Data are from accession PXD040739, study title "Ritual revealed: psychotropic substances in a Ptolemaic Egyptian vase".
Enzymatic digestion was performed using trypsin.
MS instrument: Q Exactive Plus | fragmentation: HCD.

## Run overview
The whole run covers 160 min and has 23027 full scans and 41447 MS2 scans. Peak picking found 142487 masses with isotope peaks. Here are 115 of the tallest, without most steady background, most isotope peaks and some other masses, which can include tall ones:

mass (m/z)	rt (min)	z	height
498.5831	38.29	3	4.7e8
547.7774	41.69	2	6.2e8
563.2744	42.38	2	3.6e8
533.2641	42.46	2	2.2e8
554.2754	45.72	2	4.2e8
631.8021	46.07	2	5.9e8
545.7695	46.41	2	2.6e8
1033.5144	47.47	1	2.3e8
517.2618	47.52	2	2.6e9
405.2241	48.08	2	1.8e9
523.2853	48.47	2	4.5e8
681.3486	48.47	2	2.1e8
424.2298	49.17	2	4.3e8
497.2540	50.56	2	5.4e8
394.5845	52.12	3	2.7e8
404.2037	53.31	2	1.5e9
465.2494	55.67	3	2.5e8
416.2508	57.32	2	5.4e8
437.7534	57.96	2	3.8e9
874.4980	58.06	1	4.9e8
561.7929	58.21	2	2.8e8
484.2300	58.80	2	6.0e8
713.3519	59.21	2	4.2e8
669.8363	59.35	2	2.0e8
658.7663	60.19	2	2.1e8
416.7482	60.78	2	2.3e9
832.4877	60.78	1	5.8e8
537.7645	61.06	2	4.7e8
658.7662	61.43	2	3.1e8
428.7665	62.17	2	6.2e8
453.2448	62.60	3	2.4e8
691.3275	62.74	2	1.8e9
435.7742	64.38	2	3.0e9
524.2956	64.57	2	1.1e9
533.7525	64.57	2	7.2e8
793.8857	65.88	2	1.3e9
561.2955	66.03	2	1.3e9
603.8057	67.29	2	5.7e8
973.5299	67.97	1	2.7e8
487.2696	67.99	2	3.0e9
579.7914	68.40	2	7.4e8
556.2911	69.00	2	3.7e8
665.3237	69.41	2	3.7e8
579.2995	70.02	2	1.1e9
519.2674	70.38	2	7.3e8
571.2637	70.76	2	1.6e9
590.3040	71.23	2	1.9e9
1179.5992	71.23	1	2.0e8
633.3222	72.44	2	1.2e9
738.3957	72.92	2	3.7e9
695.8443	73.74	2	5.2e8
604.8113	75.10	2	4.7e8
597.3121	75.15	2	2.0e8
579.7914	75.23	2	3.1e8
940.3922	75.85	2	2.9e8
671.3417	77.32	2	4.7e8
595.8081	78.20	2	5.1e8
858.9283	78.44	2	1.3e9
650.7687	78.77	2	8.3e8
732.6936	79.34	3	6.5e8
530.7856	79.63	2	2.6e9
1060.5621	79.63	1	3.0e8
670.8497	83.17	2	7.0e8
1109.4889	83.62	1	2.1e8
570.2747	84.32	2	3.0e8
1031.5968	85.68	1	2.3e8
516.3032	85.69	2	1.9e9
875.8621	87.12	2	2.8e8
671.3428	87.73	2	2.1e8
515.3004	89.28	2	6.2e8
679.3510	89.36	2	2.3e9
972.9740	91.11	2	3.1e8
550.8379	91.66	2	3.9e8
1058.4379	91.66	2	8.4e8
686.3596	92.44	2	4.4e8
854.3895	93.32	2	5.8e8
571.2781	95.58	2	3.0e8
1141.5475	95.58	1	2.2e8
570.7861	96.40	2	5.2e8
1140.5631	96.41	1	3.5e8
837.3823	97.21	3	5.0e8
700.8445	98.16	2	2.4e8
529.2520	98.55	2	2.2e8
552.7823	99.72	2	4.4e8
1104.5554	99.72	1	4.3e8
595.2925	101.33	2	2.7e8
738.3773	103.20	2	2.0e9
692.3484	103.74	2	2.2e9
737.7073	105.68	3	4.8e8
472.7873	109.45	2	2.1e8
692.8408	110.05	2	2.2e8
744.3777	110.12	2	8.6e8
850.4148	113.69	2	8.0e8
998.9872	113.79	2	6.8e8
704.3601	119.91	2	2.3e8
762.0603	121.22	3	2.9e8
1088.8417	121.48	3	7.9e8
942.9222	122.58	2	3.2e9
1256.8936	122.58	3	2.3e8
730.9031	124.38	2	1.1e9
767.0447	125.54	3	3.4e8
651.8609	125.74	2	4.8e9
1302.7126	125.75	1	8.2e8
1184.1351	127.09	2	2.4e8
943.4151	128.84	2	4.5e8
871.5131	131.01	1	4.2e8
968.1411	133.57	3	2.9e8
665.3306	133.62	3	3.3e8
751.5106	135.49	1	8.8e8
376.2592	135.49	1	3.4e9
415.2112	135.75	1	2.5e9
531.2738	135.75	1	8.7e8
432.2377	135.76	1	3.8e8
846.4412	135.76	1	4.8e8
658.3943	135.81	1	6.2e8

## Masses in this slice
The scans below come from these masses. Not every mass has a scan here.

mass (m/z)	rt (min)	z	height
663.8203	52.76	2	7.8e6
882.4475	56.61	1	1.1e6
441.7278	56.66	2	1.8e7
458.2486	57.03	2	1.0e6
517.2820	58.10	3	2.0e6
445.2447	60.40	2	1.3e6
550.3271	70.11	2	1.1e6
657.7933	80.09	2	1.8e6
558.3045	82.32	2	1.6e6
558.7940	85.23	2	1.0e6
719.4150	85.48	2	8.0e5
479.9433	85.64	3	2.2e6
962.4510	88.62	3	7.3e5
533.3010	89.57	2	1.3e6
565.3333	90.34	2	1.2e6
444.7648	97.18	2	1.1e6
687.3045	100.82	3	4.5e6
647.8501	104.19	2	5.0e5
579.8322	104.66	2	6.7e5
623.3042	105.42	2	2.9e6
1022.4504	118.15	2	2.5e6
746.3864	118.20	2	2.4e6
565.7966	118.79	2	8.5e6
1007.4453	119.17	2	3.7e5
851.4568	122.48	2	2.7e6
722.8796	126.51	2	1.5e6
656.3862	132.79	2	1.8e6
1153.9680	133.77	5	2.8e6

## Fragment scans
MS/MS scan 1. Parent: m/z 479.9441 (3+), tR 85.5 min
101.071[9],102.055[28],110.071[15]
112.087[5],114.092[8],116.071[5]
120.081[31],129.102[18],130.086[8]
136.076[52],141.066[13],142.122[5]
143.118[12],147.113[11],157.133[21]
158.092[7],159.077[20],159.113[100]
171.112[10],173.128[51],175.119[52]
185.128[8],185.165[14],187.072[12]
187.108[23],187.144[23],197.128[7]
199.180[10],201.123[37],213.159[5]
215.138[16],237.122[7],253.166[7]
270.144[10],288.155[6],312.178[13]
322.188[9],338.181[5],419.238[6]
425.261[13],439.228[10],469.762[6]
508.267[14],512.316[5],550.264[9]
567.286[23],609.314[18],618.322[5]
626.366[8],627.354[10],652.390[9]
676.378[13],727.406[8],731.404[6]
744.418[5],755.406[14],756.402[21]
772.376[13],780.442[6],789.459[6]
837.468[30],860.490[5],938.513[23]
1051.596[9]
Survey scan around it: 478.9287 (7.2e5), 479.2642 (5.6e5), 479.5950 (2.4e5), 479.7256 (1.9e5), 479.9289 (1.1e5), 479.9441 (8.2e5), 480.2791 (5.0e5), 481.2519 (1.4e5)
Interpreted peaks: H immonium 110.07, R-NH3 immonium 112.09, y1-NH3 158.09, a2 159.11, y1 175.12, b2 187.11, b3-H2O 270.14, b3 288.16, y2 312.18, y8²⁺ 419.24, y3 425.26, y9²⁺ 469.76, y12²⁺ 626.37, y5 652.39, y7 780.44, y8 837.47, y9 938.51, y10 1051.60
Plausible peptides:
#1 SVTVLTGGANILHR (99%)

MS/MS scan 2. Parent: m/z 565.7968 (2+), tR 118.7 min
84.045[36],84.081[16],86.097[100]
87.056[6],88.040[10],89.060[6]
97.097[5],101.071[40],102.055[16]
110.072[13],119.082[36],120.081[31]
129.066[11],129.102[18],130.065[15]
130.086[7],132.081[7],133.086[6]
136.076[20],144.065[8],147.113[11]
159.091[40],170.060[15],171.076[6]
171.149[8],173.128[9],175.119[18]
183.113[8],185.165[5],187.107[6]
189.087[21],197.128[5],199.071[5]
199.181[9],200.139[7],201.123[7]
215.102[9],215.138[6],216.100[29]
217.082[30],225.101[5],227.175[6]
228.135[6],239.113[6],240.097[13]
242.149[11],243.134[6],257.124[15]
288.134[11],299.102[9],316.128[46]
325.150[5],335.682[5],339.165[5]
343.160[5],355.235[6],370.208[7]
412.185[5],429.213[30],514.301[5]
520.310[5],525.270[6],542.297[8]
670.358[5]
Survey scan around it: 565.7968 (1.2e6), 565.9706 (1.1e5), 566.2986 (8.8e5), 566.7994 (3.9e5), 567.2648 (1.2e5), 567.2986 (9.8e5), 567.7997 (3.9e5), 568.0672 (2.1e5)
Interpreted peaks: -
Plausible peptides: unassigned

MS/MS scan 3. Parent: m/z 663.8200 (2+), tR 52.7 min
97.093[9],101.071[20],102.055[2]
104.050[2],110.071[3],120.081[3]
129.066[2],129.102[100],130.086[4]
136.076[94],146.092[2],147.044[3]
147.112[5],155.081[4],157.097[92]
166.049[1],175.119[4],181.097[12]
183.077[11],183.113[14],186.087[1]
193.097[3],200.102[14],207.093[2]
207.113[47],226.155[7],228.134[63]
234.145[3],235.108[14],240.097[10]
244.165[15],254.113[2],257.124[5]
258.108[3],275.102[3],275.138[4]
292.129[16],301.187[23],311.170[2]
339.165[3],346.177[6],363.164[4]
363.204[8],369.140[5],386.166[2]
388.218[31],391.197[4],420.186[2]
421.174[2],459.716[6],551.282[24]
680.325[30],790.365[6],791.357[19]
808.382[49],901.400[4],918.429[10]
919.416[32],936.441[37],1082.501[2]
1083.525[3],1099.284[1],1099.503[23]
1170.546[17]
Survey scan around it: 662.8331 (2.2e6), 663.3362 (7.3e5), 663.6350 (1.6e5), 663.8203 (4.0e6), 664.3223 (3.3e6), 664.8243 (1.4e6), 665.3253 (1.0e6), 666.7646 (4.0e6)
Interpreted peaks: Q immonium 101.07, E immonium 102.06, a2 129.10, y1-NH3 130.09, Y immonium 136.08, y1 147.11, internal-GP 155.08, b2 157.10, internal-AY-CO 207.11, y2-H2O 226.16, b3 228.13, internal-AY 235.11, internal-QE-H2O 240.10, y2 244.17, internal-QQ 257.12, internal-QE 258.11, internal-YQ 292.13, y3 301.19, internal-AYQ 363.16, a4 363.20, internal-QQE 386.17, y4 388.22, b4 391.20, internal-YQQ 420.19, internal-QEY 421.17, y8-H2O²⁺ 459.72, y5 551.28, y6 680.33, y7-H2O 790.37, y7-NH3 791.36, y7 808.38, y8-H2O 918.43, y8-NH3 919.42, y8 936.44, y9 1099.50, y10 1170.55
Plausible peptides:
#1 GVAYQQEYSGPK (99%)

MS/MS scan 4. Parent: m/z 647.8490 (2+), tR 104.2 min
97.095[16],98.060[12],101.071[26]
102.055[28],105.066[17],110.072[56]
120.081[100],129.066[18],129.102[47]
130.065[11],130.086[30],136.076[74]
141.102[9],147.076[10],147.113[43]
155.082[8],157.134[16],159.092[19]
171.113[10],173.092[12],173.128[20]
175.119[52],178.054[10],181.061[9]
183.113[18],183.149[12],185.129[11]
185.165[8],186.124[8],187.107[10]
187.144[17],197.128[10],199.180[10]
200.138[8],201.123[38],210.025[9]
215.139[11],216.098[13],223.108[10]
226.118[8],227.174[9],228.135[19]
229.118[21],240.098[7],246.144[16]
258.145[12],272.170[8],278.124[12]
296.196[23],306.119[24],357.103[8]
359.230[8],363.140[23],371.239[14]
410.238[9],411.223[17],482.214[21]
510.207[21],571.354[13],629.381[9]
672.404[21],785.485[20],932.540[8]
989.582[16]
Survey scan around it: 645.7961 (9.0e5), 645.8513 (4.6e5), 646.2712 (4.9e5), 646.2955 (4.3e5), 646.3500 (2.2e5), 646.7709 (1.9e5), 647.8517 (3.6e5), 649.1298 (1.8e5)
Interpreted peaks: Q immonium 101.07, H immonium 110.07, F immonium 120.08, y1 175.12, a3 278.12, b3 306.12, b4 363.14, y3 371.24, a5 482.21, b5 510.21, y5 571.35, y6 672.40, y7 785.49, y9 989.58
Plausible peptides:
#1 [Gln->pyro-Glu]-QGHGFLTSLPVR (99%)

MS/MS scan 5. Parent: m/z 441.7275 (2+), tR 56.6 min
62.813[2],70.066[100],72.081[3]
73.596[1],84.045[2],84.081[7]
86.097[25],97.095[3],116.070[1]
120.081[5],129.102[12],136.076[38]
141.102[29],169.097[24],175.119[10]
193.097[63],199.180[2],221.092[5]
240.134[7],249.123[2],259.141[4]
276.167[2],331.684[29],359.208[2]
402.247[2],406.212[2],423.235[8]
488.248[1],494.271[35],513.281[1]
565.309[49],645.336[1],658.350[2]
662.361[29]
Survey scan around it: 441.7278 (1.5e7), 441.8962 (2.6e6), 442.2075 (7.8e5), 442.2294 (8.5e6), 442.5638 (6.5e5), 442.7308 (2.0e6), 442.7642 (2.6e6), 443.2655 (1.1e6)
Interpreted peaks: P immonium 70.07, F immonium 120.08, Y immonium 136.08, internal-PA-CO 141.10, internal-PA 169.10, y1 175.12, a2 193.10, b2 221.09, internal-PAA 240.13, internal-FT 249.12, y2-NH3 259.14, y2 276.17, y6²⁺ 331.68, y3-NH3 406.21, y3 423.24, internal-PAAFT 488.25, y4 494.27, y5 565.31, y6-NH3 645.34, y6 662.36
Plausible peptides:
#1 GYPAAFTR (99%)

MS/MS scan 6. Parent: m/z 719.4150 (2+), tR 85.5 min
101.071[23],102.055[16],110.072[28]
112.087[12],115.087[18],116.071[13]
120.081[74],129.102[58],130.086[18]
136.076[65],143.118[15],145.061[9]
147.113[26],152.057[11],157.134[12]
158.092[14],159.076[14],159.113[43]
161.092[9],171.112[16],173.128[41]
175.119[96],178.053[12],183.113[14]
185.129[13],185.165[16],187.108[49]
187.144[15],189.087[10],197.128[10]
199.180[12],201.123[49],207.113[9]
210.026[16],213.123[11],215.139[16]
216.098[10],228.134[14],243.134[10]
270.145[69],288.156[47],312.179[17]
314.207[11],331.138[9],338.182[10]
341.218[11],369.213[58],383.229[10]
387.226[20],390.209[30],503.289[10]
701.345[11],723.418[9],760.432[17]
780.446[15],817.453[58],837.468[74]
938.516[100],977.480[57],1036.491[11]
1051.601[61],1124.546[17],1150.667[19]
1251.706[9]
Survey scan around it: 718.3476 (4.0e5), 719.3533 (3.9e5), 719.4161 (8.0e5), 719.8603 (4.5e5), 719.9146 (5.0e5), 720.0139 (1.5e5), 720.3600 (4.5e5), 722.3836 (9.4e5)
Same neutral mass as scan 1, in a different charge state and at about the same time. Shared peaks include that scan's b2, b3, y1, y2, y7, y8, y9 and y10.
Interpreted peaks: H immonium 110.07, R-NH3 immonium 112.09, y1-NH3 158.09, internal-TG 159.08, a2 159.11, internal-VT-CO 173.13, y1 175.12, internal-VT-H2O 183.11, b2 187.11, internal-LT-CO 187.14, internal-LT-H2O 197.13, internal-VT 201.12, internal-LT 215.14, internal-TGG 216.10, internal-NI 228.13, b3-H2O 270.15, b3 288.16, y2 312.18, internal-TVL 314.21, internal-NIL 341.22, b4-H2O 369.21, b4 387.23, y7 780.45, y8 837.47, y9 938.52, y10 1051.60, y11 1150.67, y12 1251.71
Plausible peptides:
#1 SVTVLTGGANILHR (99%)

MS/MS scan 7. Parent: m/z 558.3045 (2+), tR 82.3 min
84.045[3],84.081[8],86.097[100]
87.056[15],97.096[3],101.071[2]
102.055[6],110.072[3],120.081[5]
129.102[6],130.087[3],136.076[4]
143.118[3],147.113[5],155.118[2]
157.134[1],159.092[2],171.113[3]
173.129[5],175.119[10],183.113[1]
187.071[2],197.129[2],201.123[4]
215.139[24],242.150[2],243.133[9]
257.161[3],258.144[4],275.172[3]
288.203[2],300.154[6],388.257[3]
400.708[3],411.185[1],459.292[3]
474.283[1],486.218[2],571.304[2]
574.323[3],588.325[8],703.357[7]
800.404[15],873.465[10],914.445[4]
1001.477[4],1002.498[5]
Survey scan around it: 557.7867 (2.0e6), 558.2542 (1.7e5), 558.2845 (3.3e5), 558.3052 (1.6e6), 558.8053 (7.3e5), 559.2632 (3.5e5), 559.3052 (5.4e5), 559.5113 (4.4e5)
Interpreted peaks: E-H2O immonium 84.05, K-NH3 immonium 84.08, L/I immonium 86.10, Q immonium 101.07, E immonium 102.06, y1-H2O 129.10, y1-NH3 130.09, internal-GL-CO 143.12, y1 147.11, internal-GL 171.11, internal-EG 187.07, a2 215.14, internal-LQ 242.15, b2 243.13, y2-H2O 257.16, y2-NH3 258.14, y2 275.17, b3 300.15, y3 388.26, y4 459.29, y5 574.32, y6 703.36, y8 873.47, y9 1002.50
Plausible peptides:
#1 LEGLEDALQK (90%)

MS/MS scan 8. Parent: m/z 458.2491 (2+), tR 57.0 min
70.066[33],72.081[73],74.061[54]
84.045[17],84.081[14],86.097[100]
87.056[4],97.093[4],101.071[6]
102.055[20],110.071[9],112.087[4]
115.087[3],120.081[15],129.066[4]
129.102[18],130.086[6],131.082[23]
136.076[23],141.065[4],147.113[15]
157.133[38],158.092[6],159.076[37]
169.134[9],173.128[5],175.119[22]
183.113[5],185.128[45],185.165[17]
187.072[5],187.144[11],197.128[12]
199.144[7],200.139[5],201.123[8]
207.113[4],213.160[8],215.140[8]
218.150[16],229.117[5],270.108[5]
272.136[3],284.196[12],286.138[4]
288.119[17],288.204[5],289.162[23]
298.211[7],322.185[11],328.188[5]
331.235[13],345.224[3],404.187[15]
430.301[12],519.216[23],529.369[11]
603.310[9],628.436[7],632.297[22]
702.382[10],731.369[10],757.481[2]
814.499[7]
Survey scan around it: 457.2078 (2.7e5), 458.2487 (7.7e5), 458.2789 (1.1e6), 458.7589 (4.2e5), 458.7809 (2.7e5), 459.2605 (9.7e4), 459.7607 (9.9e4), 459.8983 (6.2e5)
Interpreted peaks: V immonium 72.08, L/I immonium 86.10, R-NH3 immonium 112.09, a2 157.13, y1-NH3 158.09, y1 175.12, b2 185.13, internal-LV-CO 185.17, internal-IN[Deamidated]-CO 201.12, internal-LV 213.16, internal-IN[Deamidated] 229.12, y3-NH3 272.14, b3 284.20, y3 289.16, internal-VIN[Deamidated] 328.19, y4 404.19, y5 519.22, y6 632.30, y7 731.37
Plausible peptides:
#1 ALVIN[Deamidated]DGGR (99%)

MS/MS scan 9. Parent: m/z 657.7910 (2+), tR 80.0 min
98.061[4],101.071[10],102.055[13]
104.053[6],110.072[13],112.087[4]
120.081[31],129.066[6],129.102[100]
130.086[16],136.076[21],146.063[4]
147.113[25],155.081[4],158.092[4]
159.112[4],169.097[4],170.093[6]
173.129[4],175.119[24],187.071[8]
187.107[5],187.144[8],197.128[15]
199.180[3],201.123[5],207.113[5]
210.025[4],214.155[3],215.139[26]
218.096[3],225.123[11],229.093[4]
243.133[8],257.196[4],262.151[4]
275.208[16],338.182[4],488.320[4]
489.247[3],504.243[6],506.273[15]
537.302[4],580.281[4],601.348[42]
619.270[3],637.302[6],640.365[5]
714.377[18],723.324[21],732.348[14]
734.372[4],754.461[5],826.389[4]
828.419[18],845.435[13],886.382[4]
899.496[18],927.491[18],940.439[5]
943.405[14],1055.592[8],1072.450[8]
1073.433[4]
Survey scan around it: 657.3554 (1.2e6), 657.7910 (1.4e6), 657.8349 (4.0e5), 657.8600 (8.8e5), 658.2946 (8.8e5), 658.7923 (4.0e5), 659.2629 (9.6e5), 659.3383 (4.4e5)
Interpreted peaks: a1 102.06, R-NH3 immonium 112.09, F immonium 120.08, Y immonium 136.08, y1-NH3 158.09, y1 175.12, a2 215.14, b2-H2O 225.12, b2 243.13, y2 262.15, y4-NH3 489.25, y4 506.27, y6 723.32, y7 886.38, y8 943.41, y9 1072.45
Plausible peptides:
#1 ELEGYGC[Carbamidomethyl]PFSR (99%)

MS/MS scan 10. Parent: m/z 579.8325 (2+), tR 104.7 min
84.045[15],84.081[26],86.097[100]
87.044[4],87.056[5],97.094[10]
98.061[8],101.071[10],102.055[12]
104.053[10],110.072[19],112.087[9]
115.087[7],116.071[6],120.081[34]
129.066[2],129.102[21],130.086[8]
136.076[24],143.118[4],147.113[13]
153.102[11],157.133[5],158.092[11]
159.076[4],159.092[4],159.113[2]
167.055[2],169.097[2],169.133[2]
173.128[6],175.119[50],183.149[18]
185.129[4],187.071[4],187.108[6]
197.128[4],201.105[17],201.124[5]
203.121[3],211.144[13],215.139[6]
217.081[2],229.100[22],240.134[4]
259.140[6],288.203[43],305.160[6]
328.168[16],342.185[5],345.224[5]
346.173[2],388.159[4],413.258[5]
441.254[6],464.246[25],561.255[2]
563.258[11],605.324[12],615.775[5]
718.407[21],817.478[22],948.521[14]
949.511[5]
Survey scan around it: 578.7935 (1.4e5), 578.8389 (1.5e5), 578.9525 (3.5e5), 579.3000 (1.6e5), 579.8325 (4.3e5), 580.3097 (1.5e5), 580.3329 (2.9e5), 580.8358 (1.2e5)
Interpreted peaks: L/I immonium 86.10, M immonium 104.05, R-NH3 immonium 112.09, y1-NH3 158.09, y1 175.12, a2 183.15, internal-IT-H2O 197.13, internal-PM-CO 201.11, b2 211.14, internal-IT 215.14, internal-TD 217.08, internal-PM 229.10, y2 288.20, internal-PMV 328.17, b3 342.19, a4 413.26, b4 441.25, y5 605.32, y6 718.41, y7 817.48, y8 948.52
Plausible peptides:
#1 LPMVITTDLR (99%)

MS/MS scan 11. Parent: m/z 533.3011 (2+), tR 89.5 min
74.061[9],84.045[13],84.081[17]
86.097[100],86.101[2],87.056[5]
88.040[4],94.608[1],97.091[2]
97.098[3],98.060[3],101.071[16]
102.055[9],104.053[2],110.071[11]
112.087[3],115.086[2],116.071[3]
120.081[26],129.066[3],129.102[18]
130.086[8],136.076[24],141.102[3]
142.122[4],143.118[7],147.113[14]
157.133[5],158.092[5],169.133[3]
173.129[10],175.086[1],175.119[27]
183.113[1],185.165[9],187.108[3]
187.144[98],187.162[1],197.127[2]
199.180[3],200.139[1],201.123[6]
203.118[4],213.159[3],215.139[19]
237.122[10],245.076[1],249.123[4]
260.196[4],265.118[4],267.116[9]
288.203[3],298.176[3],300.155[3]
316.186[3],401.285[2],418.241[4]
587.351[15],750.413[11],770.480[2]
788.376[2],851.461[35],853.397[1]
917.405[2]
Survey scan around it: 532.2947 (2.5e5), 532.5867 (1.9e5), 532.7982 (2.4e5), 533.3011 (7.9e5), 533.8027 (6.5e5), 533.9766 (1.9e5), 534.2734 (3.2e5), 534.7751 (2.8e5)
Interpreted peaks: a1 74.06, E-H2O immonium 84.05, L/I immonium 86.10, E immonium 102.06, R-NH3 immonium 112.09, Y immonium 136.08, y1-NH3 158.09, y1 175.12, a2 187.14, b2-H2O 197.13, b2 215.14, internal-TY-CO 237.12, internal-TY 265.12, y2 288.20, b3-H2O 298.18, internal-GEL 300.16, b3 316.19, y3 401.29, y5 587.35, y6 750.41, y7 851.46
Plausible peptides:
#1 TITYGELLR (99%)

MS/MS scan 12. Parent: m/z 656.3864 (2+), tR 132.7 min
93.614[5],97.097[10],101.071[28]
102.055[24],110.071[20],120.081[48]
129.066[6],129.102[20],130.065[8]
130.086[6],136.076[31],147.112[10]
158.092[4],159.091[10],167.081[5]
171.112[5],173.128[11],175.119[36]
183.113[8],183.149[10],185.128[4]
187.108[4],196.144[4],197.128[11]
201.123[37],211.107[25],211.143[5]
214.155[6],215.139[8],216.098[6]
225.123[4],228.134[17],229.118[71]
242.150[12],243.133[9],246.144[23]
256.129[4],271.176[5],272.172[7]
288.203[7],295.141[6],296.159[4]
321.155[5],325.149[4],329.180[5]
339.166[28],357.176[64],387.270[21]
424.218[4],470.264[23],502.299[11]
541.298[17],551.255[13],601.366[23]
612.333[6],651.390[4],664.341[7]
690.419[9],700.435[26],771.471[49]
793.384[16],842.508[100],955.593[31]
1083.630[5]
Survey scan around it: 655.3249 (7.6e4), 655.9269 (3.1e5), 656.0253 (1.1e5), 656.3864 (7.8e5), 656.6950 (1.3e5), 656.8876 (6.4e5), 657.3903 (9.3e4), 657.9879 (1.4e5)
Interpreted peaks: Q immonium 101.07, a1 102.06, y1-NH3 158.09, internal-AV 171.11, y1 175.12, internal-IA 185.13, a2 201.12, b2-H2O 211.11, internal-QI-CO 214.16, internal-VQ 228.13, b2 229.12, internal-QI 242.15, y2-NH3 271.18, y2 288.20, a3 329.18, b3-H2O 339.17, b3 357.18, y3 387.27, b4 470.26, y4 502.30, b5 541.30, y5 601.37, b6 612.33, y6 700.44, y7 771.47, y8 842.51, y9 955.59
Plausible peptides:
#1 [Formyl]-TVQIAAVVDVIR (85%)
#2 something unlisted (15%)

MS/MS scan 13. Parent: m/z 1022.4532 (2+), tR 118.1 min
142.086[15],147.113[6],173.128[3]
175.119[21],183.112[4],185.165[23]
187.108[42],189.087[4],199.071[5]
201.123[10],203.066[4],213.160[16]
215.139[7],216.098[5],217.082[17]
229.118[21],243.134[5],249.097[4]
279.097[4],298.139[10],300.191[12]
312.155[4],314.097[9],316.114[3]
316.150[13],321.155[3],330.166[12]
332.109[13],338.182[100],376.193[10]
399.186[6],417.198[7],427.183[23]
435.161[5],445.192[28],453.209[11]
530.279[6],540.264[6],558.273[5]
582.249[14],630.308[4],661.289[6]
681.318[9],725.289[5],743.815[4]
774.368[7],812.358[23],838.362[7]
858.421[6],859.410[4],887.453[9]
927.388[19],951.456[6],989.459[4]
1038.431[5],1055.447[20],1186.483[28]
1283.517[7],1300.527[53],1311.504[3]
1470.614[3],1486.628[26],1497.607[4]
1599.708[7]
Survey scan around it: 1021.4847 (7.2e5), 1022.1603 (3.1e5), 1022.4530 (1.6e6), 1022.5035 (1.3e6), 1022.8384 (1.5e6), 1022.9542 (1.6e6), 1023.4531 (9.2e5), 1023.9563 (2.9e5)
Interpreted peaks: y1 175.12, internal-SE-CO 189.09, internal-SE-H2O 199.07, a2 201.12, internal-DS 203.07, internal-EL-CO 215.14, internal-SE 217.08, b2 229.12, internal-EL 243.13, internal-DY 279.10, b3-H2O 298.14, internal-LK[Carboxymethyl] 300.19, internal-SEL-H2O 312.16, internal-DSE-H2O 314.10, b3 316.15, y2-NH3 321.16, internal-SEL 330.17, internal-DSE 332.11, y2 338.18, a4 417.20, b4-H2O 427.18, b4 445.19, y3 453.21, a5 530.28, b5-H2O 540.26, b5 558.27, y4 582.25, y5 681.32, y11²⁺ 743.82, y6 812.36, b7 858.42, y7 927.39, b8 989.46, y8 1055.45, y9 1186.48, y10 1300.53, y11 1486.63, y12 1599.71
Plausible peptides:
#1 LDSELK[Carboxymethyl]NMQDMVEDYR (75%)
#2 something unlisted (25%)

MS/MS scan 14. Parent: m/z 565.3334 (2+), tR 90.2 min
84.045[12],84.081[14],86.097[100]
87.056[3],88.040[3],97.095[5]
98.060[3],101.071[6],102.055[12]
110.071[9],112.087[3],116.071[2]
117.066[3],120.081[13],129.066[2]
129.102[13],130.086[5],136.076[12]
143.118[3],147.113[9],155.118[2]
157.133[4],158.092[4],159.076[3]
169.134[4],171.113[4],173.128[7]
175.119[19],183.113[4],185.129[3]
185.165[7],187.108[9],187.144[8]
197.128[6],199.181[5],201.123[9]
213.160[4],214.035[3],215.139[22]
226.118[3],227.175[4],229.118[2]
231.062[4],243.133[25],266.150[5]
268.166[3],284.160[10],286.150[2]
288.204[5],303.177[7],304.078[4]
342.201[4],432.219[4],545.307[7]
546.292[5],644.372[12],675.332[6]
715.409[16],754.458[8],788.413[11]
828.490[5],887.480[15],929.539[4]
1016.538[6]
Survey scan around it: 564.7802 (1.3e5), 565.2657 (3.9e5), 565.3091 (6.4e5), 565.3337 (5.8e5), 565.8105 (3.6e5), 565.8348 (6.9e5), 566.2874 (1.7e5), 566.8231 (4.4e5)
Interpreted peaks: E-H2O immonium 84.05, L/I immonium 86.10, Q immonium 101.07, E immonium 102.06, R-NH3 immonium 112.09, y1-NH3 158.09, a2 173.13, y1 175.12, b2-H2O 183.11, b2 201.12, b3-H2O 284.16, y2-NH3 286.15, y2 303.18, internal-VLE 342.20, y3 432.22, y4 545.31, y5 644.37, y6 715.41, y7 828.49, y8 929.54
Plausible peptides:
#1 LSTLAVLEQR (99%)

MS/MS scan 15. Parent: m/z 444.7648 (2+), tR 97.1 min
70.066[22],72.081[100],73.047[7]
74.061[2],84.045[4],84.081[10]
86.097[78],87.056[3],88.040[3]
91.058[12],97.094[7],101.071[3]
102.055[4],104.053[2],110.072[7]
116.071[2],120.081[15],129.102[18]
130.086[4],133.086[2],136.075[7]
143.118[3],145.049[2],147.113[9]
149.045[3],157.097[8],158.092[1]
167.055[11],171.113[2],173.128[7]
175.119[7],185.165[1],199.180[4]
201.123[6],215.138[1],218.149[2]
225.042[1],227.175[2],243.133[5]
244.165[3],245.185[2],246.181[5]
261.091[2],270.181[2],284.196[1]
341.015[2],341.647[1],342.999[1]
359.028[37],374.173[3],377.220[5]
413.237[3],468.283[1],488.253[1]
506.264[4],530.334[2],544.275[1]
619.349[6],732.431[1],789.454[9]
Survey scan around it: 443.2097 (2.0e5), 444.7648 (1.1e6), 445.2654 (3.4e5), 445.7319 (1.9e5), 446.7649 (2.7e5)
Interpreted peaks: V immonium 72.08, E-H2O immonium 84.05, K-NH3 immonium 84.08, L/I immonium 86.10, E immonium 102.06, M immonium 104.05, a2 129.10, y1-NH3 130.09, internal-GL-CO 143.12, y1 147.11, b2 157.10, internal-GL 171.11, internal-LL-CO 199.18, internal-LE-CO 215.14, internal-LL 227.18, internal-LE 243.13, y2 246.18, internal-EM 261.09, b3 270.18, internal-GLL 284.20, internal-LEM 374.17, y3 377.22, internal-GLLE 413.24, y4-H2O 488.25, y4 506.26, y5 619.35, y6 732.43, y7 789.45
Plausible peptides:
#1 VGLLEMVK (99%)

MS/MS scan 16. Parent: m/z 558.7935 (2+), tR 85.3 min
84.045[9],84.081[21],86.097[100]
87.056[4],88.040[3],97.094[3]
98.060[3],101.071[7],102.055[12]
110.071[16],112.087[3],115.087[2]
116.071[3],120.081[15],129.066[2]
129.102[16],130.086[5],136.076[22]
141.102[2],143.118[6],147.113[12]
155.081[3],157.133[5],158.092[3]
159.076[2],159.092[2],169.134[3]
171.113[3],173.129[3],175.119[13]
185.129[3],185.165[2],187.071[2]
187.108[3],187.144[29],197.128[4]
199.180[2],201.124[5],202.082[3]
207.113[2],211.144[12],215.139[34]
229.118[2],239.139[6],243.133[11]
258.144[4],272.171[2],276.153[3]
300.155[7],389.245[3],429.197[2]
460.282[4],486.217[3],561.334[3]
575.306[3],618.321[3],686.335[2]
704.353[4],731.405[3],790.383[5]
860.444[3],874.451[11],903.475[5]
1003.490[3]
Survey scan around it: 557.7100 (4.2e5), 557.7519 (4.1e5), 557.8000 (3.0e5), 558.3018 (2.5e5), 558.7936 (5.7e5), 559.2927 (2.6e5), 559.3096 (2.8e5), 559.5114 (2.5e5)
Compared with scan 7, the neutral mass is about 0.98 Da heavier. Recurring here: scan 7's b2, b3 and y1. Shifted by that mass: that scan's y2 to 276.15, y3 to 389.25, y4 to 460.28, y5 to 575.31, y8 to 874.45.
Interpreted peaks: E-H2O immonium 84.05, K-NH3 immonium 84.08, L/I immonium 86.10, D immonium 88.04, E immonium 102.06, y1-H2O 129.10, y1-NH3 130.09, internal-GL-CO 143.12, y1 147.11, internal-AL-CO 157.13, internal-EG-CO 159.08, internal-GL 171.11, internal-AL 185.13, internal-EG 187.07, a2 215.14, b2 243.13, y2-H2O 258.14, y2 276.15, b3 300.16, y3 389.25, internal-EGLE 429.20, y4 460.28, y5 575.31, y6-H2O 686.34, y6 704.35, y8 874.45, y9 1003.49
Plausible peptides:
#1 LEGLEDALQ[Deamidated]K (99%)

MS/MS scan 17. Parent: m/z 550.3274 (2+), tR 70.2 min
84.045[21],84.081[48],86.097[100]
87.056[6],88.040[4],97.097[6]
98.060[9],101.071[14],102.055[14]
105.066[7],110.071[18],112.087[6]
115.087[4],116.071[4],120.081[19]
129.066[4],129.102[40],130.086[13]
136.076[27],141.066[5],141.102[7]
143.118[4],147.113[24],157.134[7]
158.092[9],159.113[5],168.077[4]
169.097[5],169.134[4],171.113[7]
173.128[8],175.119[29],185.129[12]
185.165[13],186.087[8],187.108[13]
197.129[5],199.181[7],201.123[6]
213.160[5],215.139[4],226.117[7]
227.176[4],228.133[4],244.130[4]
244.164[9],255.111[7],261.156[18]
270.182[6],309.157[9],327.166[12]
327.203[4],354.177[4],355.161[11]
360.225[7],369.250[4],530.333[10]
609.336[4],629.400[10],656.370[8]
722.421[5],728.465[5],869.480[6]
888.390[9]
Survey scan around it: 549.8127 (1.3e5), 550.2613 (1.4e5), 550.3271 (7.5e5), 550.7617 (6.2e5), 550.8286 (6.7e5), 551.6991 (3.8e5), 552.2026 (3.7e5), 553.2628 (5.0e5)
Interpreted peaks: Q-NH3 immonium 84.05, K-NH3 immonium 84.08, L/I immonium 86.10, N immonium 87.06, a1 101.07, y1-H2O 129.10, y1-NH3 130.09, y1 147.11, a2 158.09, b2-H2O 168.08, b2 186.09, y2-NH3 244.13, b3-H2O 255.11, y2 261.16, internal-VGL 270.18, internal-LVN 327.20, b4-H2O 354.18, b4-NH3 355.16, y3 360.23, internal-VVGL 369.25, y5 530.33, b7-H2O 609.34, y6 629.40, b8-H2O 722.42, y7 728.47
Plausible peptides:
#1 QGSVVVGLVNK (99%)

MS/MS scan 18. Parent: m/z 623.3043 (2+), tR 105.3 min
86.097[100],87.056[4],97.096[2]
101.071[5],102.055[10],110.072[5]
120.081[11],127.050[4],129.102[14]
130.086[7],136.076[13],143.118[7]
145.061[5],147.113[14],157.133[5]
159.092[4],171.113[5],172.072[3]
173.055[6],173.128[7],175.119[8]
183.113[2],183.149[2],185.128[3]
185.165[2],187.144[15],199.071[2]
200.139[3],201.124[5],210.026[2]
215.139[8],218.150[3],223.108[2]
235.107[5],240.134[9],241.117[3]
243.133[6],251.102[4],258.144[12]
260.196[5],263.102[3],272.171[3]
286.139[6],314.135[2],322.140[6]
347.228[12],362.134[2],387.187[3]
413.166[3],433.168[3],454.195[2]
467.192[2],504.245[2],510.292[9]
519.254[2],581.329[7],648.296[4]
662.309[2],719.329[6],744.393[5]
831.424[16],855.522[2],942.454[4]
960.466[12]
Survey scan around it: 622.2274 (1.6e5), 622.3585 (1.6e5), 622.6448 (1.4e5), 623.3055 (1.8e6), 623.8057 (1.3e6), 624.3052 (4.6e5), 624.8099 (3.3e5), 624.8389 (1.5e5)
Interpreted peaks: L/I immonium 86.10, E immonium 102.06, y1-H2O 129.10, y1-NH3 130.09, Y immonium 136.08, internal-GL-CO 143.12, a2 145.06, y1 147.11, internal-GL 171.11, b2 173.06, internal-SL-CO 173.13, internal-SL-H2O 183.11, internal-SL 201.12, internal-LE-CO 215.14, internal-SY-CO 223.11, internal-YA 235.11, internal-LE 243.13, internal-SY 251.10, a3 258.14, y2 260.20, b3 286.14, internal-SYA 322.14, y3 347.23, internal-GLES 387.19, y4 510.29, y5 581.33, y6 744.39, y7 831.42, y8-H2O 942.45, y8 960.47
Plausible peptides:
#1 N[Deamidated]GLESYAYSLK (98%)

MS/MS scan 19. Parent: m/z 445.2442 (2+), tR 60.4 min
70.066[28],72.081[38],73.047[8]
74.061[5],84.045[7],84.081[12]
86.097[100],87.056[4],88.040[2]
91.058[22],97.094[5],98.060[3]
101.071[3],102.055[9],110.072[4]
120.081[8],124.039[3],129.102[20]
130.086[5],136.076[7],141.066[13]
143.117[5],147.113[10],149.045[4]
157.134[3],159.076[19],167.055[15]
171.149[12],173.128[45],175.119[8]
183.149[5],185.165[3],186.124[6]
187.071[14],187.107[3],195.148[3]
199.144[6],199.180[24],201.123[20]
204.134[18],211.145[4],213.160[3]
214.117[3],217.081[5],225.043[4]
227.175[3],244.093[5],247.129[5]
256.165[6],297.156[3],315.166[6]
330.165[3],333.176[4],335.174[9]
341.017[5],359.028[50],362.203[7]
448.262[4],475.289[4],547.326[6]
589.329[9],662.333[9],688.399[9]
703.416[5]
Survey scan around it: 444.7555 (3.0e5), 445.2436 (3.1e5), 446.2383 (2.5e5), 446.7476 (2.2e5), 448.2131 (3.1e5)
Interpreted peaks: V immonium 72.08, E-H2O immonium 84.05, K-NH3 immonium 84.08, L/I immonium 86.10, E immonium 102.06, y1-H2O 129.10, y1-NH3 130.09, y1 147.11, a2 159.08, y2-H2O 186.12, b2 187.07, y2-NH3 187.11, y2 204.13, b3 244.09, internal-GVV 256.17, y3 335.17, y4 448.26, y5 547.33, y7 703.42
Plausible peptides:
#1 GEGVVLMGK (99%)

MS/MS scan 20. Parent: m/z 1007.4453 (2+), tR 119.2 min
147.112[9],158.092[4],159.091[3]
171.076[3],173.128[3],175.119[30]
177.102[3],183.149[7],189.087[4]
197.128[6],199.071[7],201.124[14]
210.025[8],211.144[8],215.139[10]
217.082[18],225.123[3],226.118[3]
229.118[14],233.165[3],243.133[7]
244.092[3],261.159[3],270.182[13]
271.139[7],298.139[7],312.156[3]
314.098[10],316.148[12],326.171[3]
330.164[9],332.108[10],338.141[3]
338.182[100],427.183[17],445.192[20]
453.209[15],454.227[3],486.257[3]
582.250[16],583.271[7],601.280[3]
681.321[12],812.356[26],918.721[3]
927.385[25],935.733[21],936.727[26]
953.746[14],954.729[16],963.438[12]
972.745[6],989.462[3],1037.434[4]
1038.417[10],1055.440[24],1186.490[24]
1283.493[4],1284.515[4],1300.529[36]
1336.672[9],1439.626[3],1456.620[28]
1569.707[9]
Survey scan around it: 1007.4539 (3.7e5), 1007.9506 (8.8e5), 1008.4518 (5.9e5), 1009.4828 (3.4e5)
Interpreted peaks: y1-NH3 158.09, y1 175.12, internal-SE-CO 189.09, internal-SE-H2O 199.07, a2 201.12, internal-EL-CO 215.14, internal-SE 217.08, internal-EL-H2O 225.12, b2 229.12, internal-EL 243.13, internal-QD 244.09, internal-LK[Formyl] 270.18, internal-K[Formyl]N 271.14, b3-H2O 298.14, internal-SEL-H2O 312.16, internal-DSE-H2O 314.10, b3 316.15, internal-SEL 330.16, internal-DSE 332.11, y2 338.18, b4-H2O 427.18, b4 445.19, y3 453.21, internal-SELK[Formyl] 486.26, y4 582.25, y5 681.32, y6 812.36, y7 927.39, y8-H2O 1037.43, y8-NH3 1038.42, y8 1055.44, y9 1186.49, y10-NH3 1283.49, y10 1300.53, y11 1456.62, y12 1569.71
Plausible peptides:
#1 LDSELK[Formyl]NMQDMVEDYR (90%)

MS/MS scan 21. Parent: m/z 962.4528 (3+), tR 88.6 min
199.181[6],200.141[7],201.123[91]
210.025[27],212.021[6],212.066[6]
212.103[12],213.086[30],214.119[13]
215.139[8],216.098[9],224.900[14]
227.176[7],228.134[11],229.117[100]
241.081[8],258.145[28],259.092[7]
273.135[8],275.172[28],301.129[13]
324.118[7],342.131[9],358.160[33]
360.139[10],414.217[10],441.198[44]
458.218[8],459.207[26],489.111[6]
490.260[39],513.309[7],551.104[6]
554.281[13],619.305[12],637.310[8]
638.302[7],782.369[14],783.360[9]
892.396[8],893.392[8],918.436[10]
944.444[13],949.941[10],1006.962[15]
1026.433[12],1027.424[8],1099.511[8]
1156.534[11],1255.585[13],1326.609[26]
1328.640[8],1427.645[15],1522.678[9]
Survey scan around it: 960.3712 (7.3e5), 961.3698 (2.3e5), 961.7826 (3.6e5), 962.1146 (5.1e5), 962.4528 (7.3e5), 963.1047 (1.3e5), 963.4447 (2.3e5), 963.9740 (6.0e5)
Interpreted peaks: a2 201.12, internal-SQ 216.10, b2 229.12, y2-NH3 258.15, y2 275.17, b3 358.16, y4 490.26, y5 619.31, y6 782.37, y13-H2O²⁺ 783.36, y7-H2O 893.39, y8 1026.43
Plausible peptides:
#1 IDEVISWLDNNQTAEKDEYESQQK selected as M+3 (80%)
#2 something unlisted (20%)

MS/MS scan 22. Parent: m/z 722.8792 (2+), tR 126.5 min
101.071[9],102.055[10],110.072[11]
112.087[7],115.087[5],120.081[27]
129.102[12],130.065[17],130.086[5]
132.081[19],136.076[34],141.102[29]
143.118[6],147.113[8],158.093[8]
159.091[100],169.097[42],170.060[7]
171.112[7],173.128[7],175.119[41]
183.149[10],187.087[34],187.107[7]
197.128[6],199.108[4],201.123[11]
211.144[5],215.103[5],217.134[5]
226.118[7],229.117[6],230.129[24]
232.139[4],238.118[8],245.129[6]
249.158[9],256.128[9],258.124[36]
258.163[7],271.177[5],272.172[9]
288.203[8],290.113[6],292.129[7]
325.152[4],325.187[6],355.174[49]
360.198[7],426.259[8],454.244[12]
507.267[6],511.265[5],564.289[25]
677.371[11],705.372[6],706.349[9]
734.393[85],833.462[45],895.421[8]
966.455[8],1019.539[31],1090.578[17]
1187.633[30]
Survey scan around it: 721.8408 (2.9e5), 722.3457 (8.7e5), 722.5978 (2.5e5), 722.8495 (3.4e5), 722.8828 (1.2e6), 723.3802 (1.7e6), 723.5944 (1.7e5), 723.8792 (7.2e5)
Interpreted peaks: R-NH3 immonium 112.09, F immonium 120.08, internal-PA-CO 141.10, internal-GL-CO 143.12, y1-NH3 158.09, W immonium 159.09, internal-PA 169.10, internal-GL 171.11, y1 175.12, a2 230.13, y2 232.14, b2 258.12, b3 355.17, y4 360.20, internal-PAWV 454.24, y5 507.27, internal-PAWVG 511.27, y6 564.29, y7 677.37, y8 734.39, y9 833.46, y10 1019.54, y11 1090.58, y12 1187.63
Plausible peptides:
#1 AWPAWVGLGFGAGR (98%)

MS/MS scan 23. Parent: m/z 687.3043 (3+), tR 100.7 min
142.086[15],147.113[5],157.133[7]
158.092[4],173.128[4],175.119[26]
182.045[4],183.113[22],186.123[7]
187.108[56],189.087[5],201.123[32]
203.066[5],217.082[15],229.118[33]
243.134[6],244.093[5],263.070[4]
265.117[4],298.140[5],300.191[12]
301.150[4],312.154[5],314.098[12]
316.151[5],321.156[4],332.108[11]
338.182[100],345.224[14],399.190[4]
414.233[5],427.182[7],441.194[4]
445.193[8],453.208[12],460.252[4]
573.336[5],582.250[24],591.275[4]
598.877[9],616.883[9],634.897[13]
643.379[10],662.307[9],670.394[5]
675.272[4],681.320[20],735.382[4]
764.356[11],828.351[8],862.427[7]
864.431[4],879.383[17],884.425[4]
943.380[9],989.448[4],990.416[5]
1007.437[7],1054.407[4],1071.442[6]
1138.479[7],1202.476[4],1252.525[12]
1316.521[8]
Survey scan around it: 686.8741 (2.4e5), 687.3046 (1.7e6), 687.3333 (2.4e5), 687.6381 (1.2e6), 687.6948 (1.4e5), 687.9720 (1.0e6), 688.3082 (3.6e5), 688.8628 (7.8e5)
Compared with scan 20, this peptide measures about 46.02 Da heavier. Shared peaks include scan 20's b2, b3, b4, y1, y2, y3, y4 and y5.
Interpreted peaks: y1-NH3 158.09, y1 175.12, internal-SE-CO 189.09, a2 201.12, internal-DS 203.07, internal-SE 217.08, b2 229.12, internal-EL 243.13, internal-QD 244.09, internal-DM[Oxidation] 263.07, b3-H2O 298.14, internal-LK[Carboxymethyl] 300.19, internal-K[Carboxymethyl]N 301.15, internal-DSE-H2O 314.10, b3 316.15, y2-NH3 321.16, internal-DSE 332.11, y2 338.18, internal-LK[Carboxymethyl]N 414.23, b4-H2O 427.18, b4 445.19, y3 453.21, y4 582.25, y5 681.32, y6-CH4SO 764.36, y6 828.35, y7-CH4SO 879.38, y7 943.38, b8 989.45, y8-CH4SO 1007.44, y8-NH3 1054.41, y8 1071.44, y9-CH4SO 1138.48, y9 1202.48, y10-CH4SO 1252.53, y10 1316.52
Plausible peptides:
#1 LDSELK[Carboxymethyl]NMQDM[Oxidation]VEDYR (75%)
#2 something unlisted (25%)

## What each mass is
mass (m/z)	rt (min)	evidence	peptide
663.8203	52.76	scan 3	GVAYQQEYSGPK
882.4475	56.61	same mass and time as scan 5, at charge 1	GYPAAFTR
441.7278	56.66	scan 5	GYPAAFTR
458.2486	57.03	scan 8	ALVIN[Deamidated]DGGR
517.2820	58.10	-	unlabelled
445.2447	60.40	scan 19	GEGVVLMGK
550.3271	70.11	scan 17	QGSVVVGLVNK
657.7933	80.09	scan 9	ELEGYGC[Carbamidomethyl]PFSR
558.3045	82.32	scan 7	LEGLEDALQK
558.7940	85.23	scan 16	LEGLEDALQ[Deamidated]K
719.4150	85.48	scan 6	SVTVLTGGANILHR
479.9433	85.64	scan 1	SVTVLTGGANILHR
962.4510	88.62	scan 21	IDEVISWLDNNQTAEKDEYESQQK selected as M+3 (uncertain)
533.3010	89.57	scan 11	TITYGELLR
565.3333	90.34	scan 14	LSTLAVLEQR
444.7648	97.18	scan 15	VGLLEMVK
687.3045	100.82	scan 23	LDSELK[Carboxymethyl]NMQDM[Oxidation]VEDYR (uncertain)
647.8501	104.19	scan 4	[Gln->pyro-Glu]-QGHGFLTSLPVR
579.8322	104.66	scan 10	LPMVITTDLR
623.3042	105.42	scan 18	N[Deamidated]GLESYAYSLK
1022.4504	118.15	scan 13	LDSELK[Carboxymethyl]NMQDMVEDYR (uncertain)
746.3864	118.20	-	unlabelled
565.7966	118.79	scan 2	unlabelled
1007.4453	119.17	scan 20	LDSELK[Formyl]NMQDMVEDYR
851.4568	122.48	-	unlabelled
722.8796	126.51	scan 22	AWPAWVGLGFGAGR
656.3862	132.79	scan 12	[Formyl]-TVQIAAVVDVIR
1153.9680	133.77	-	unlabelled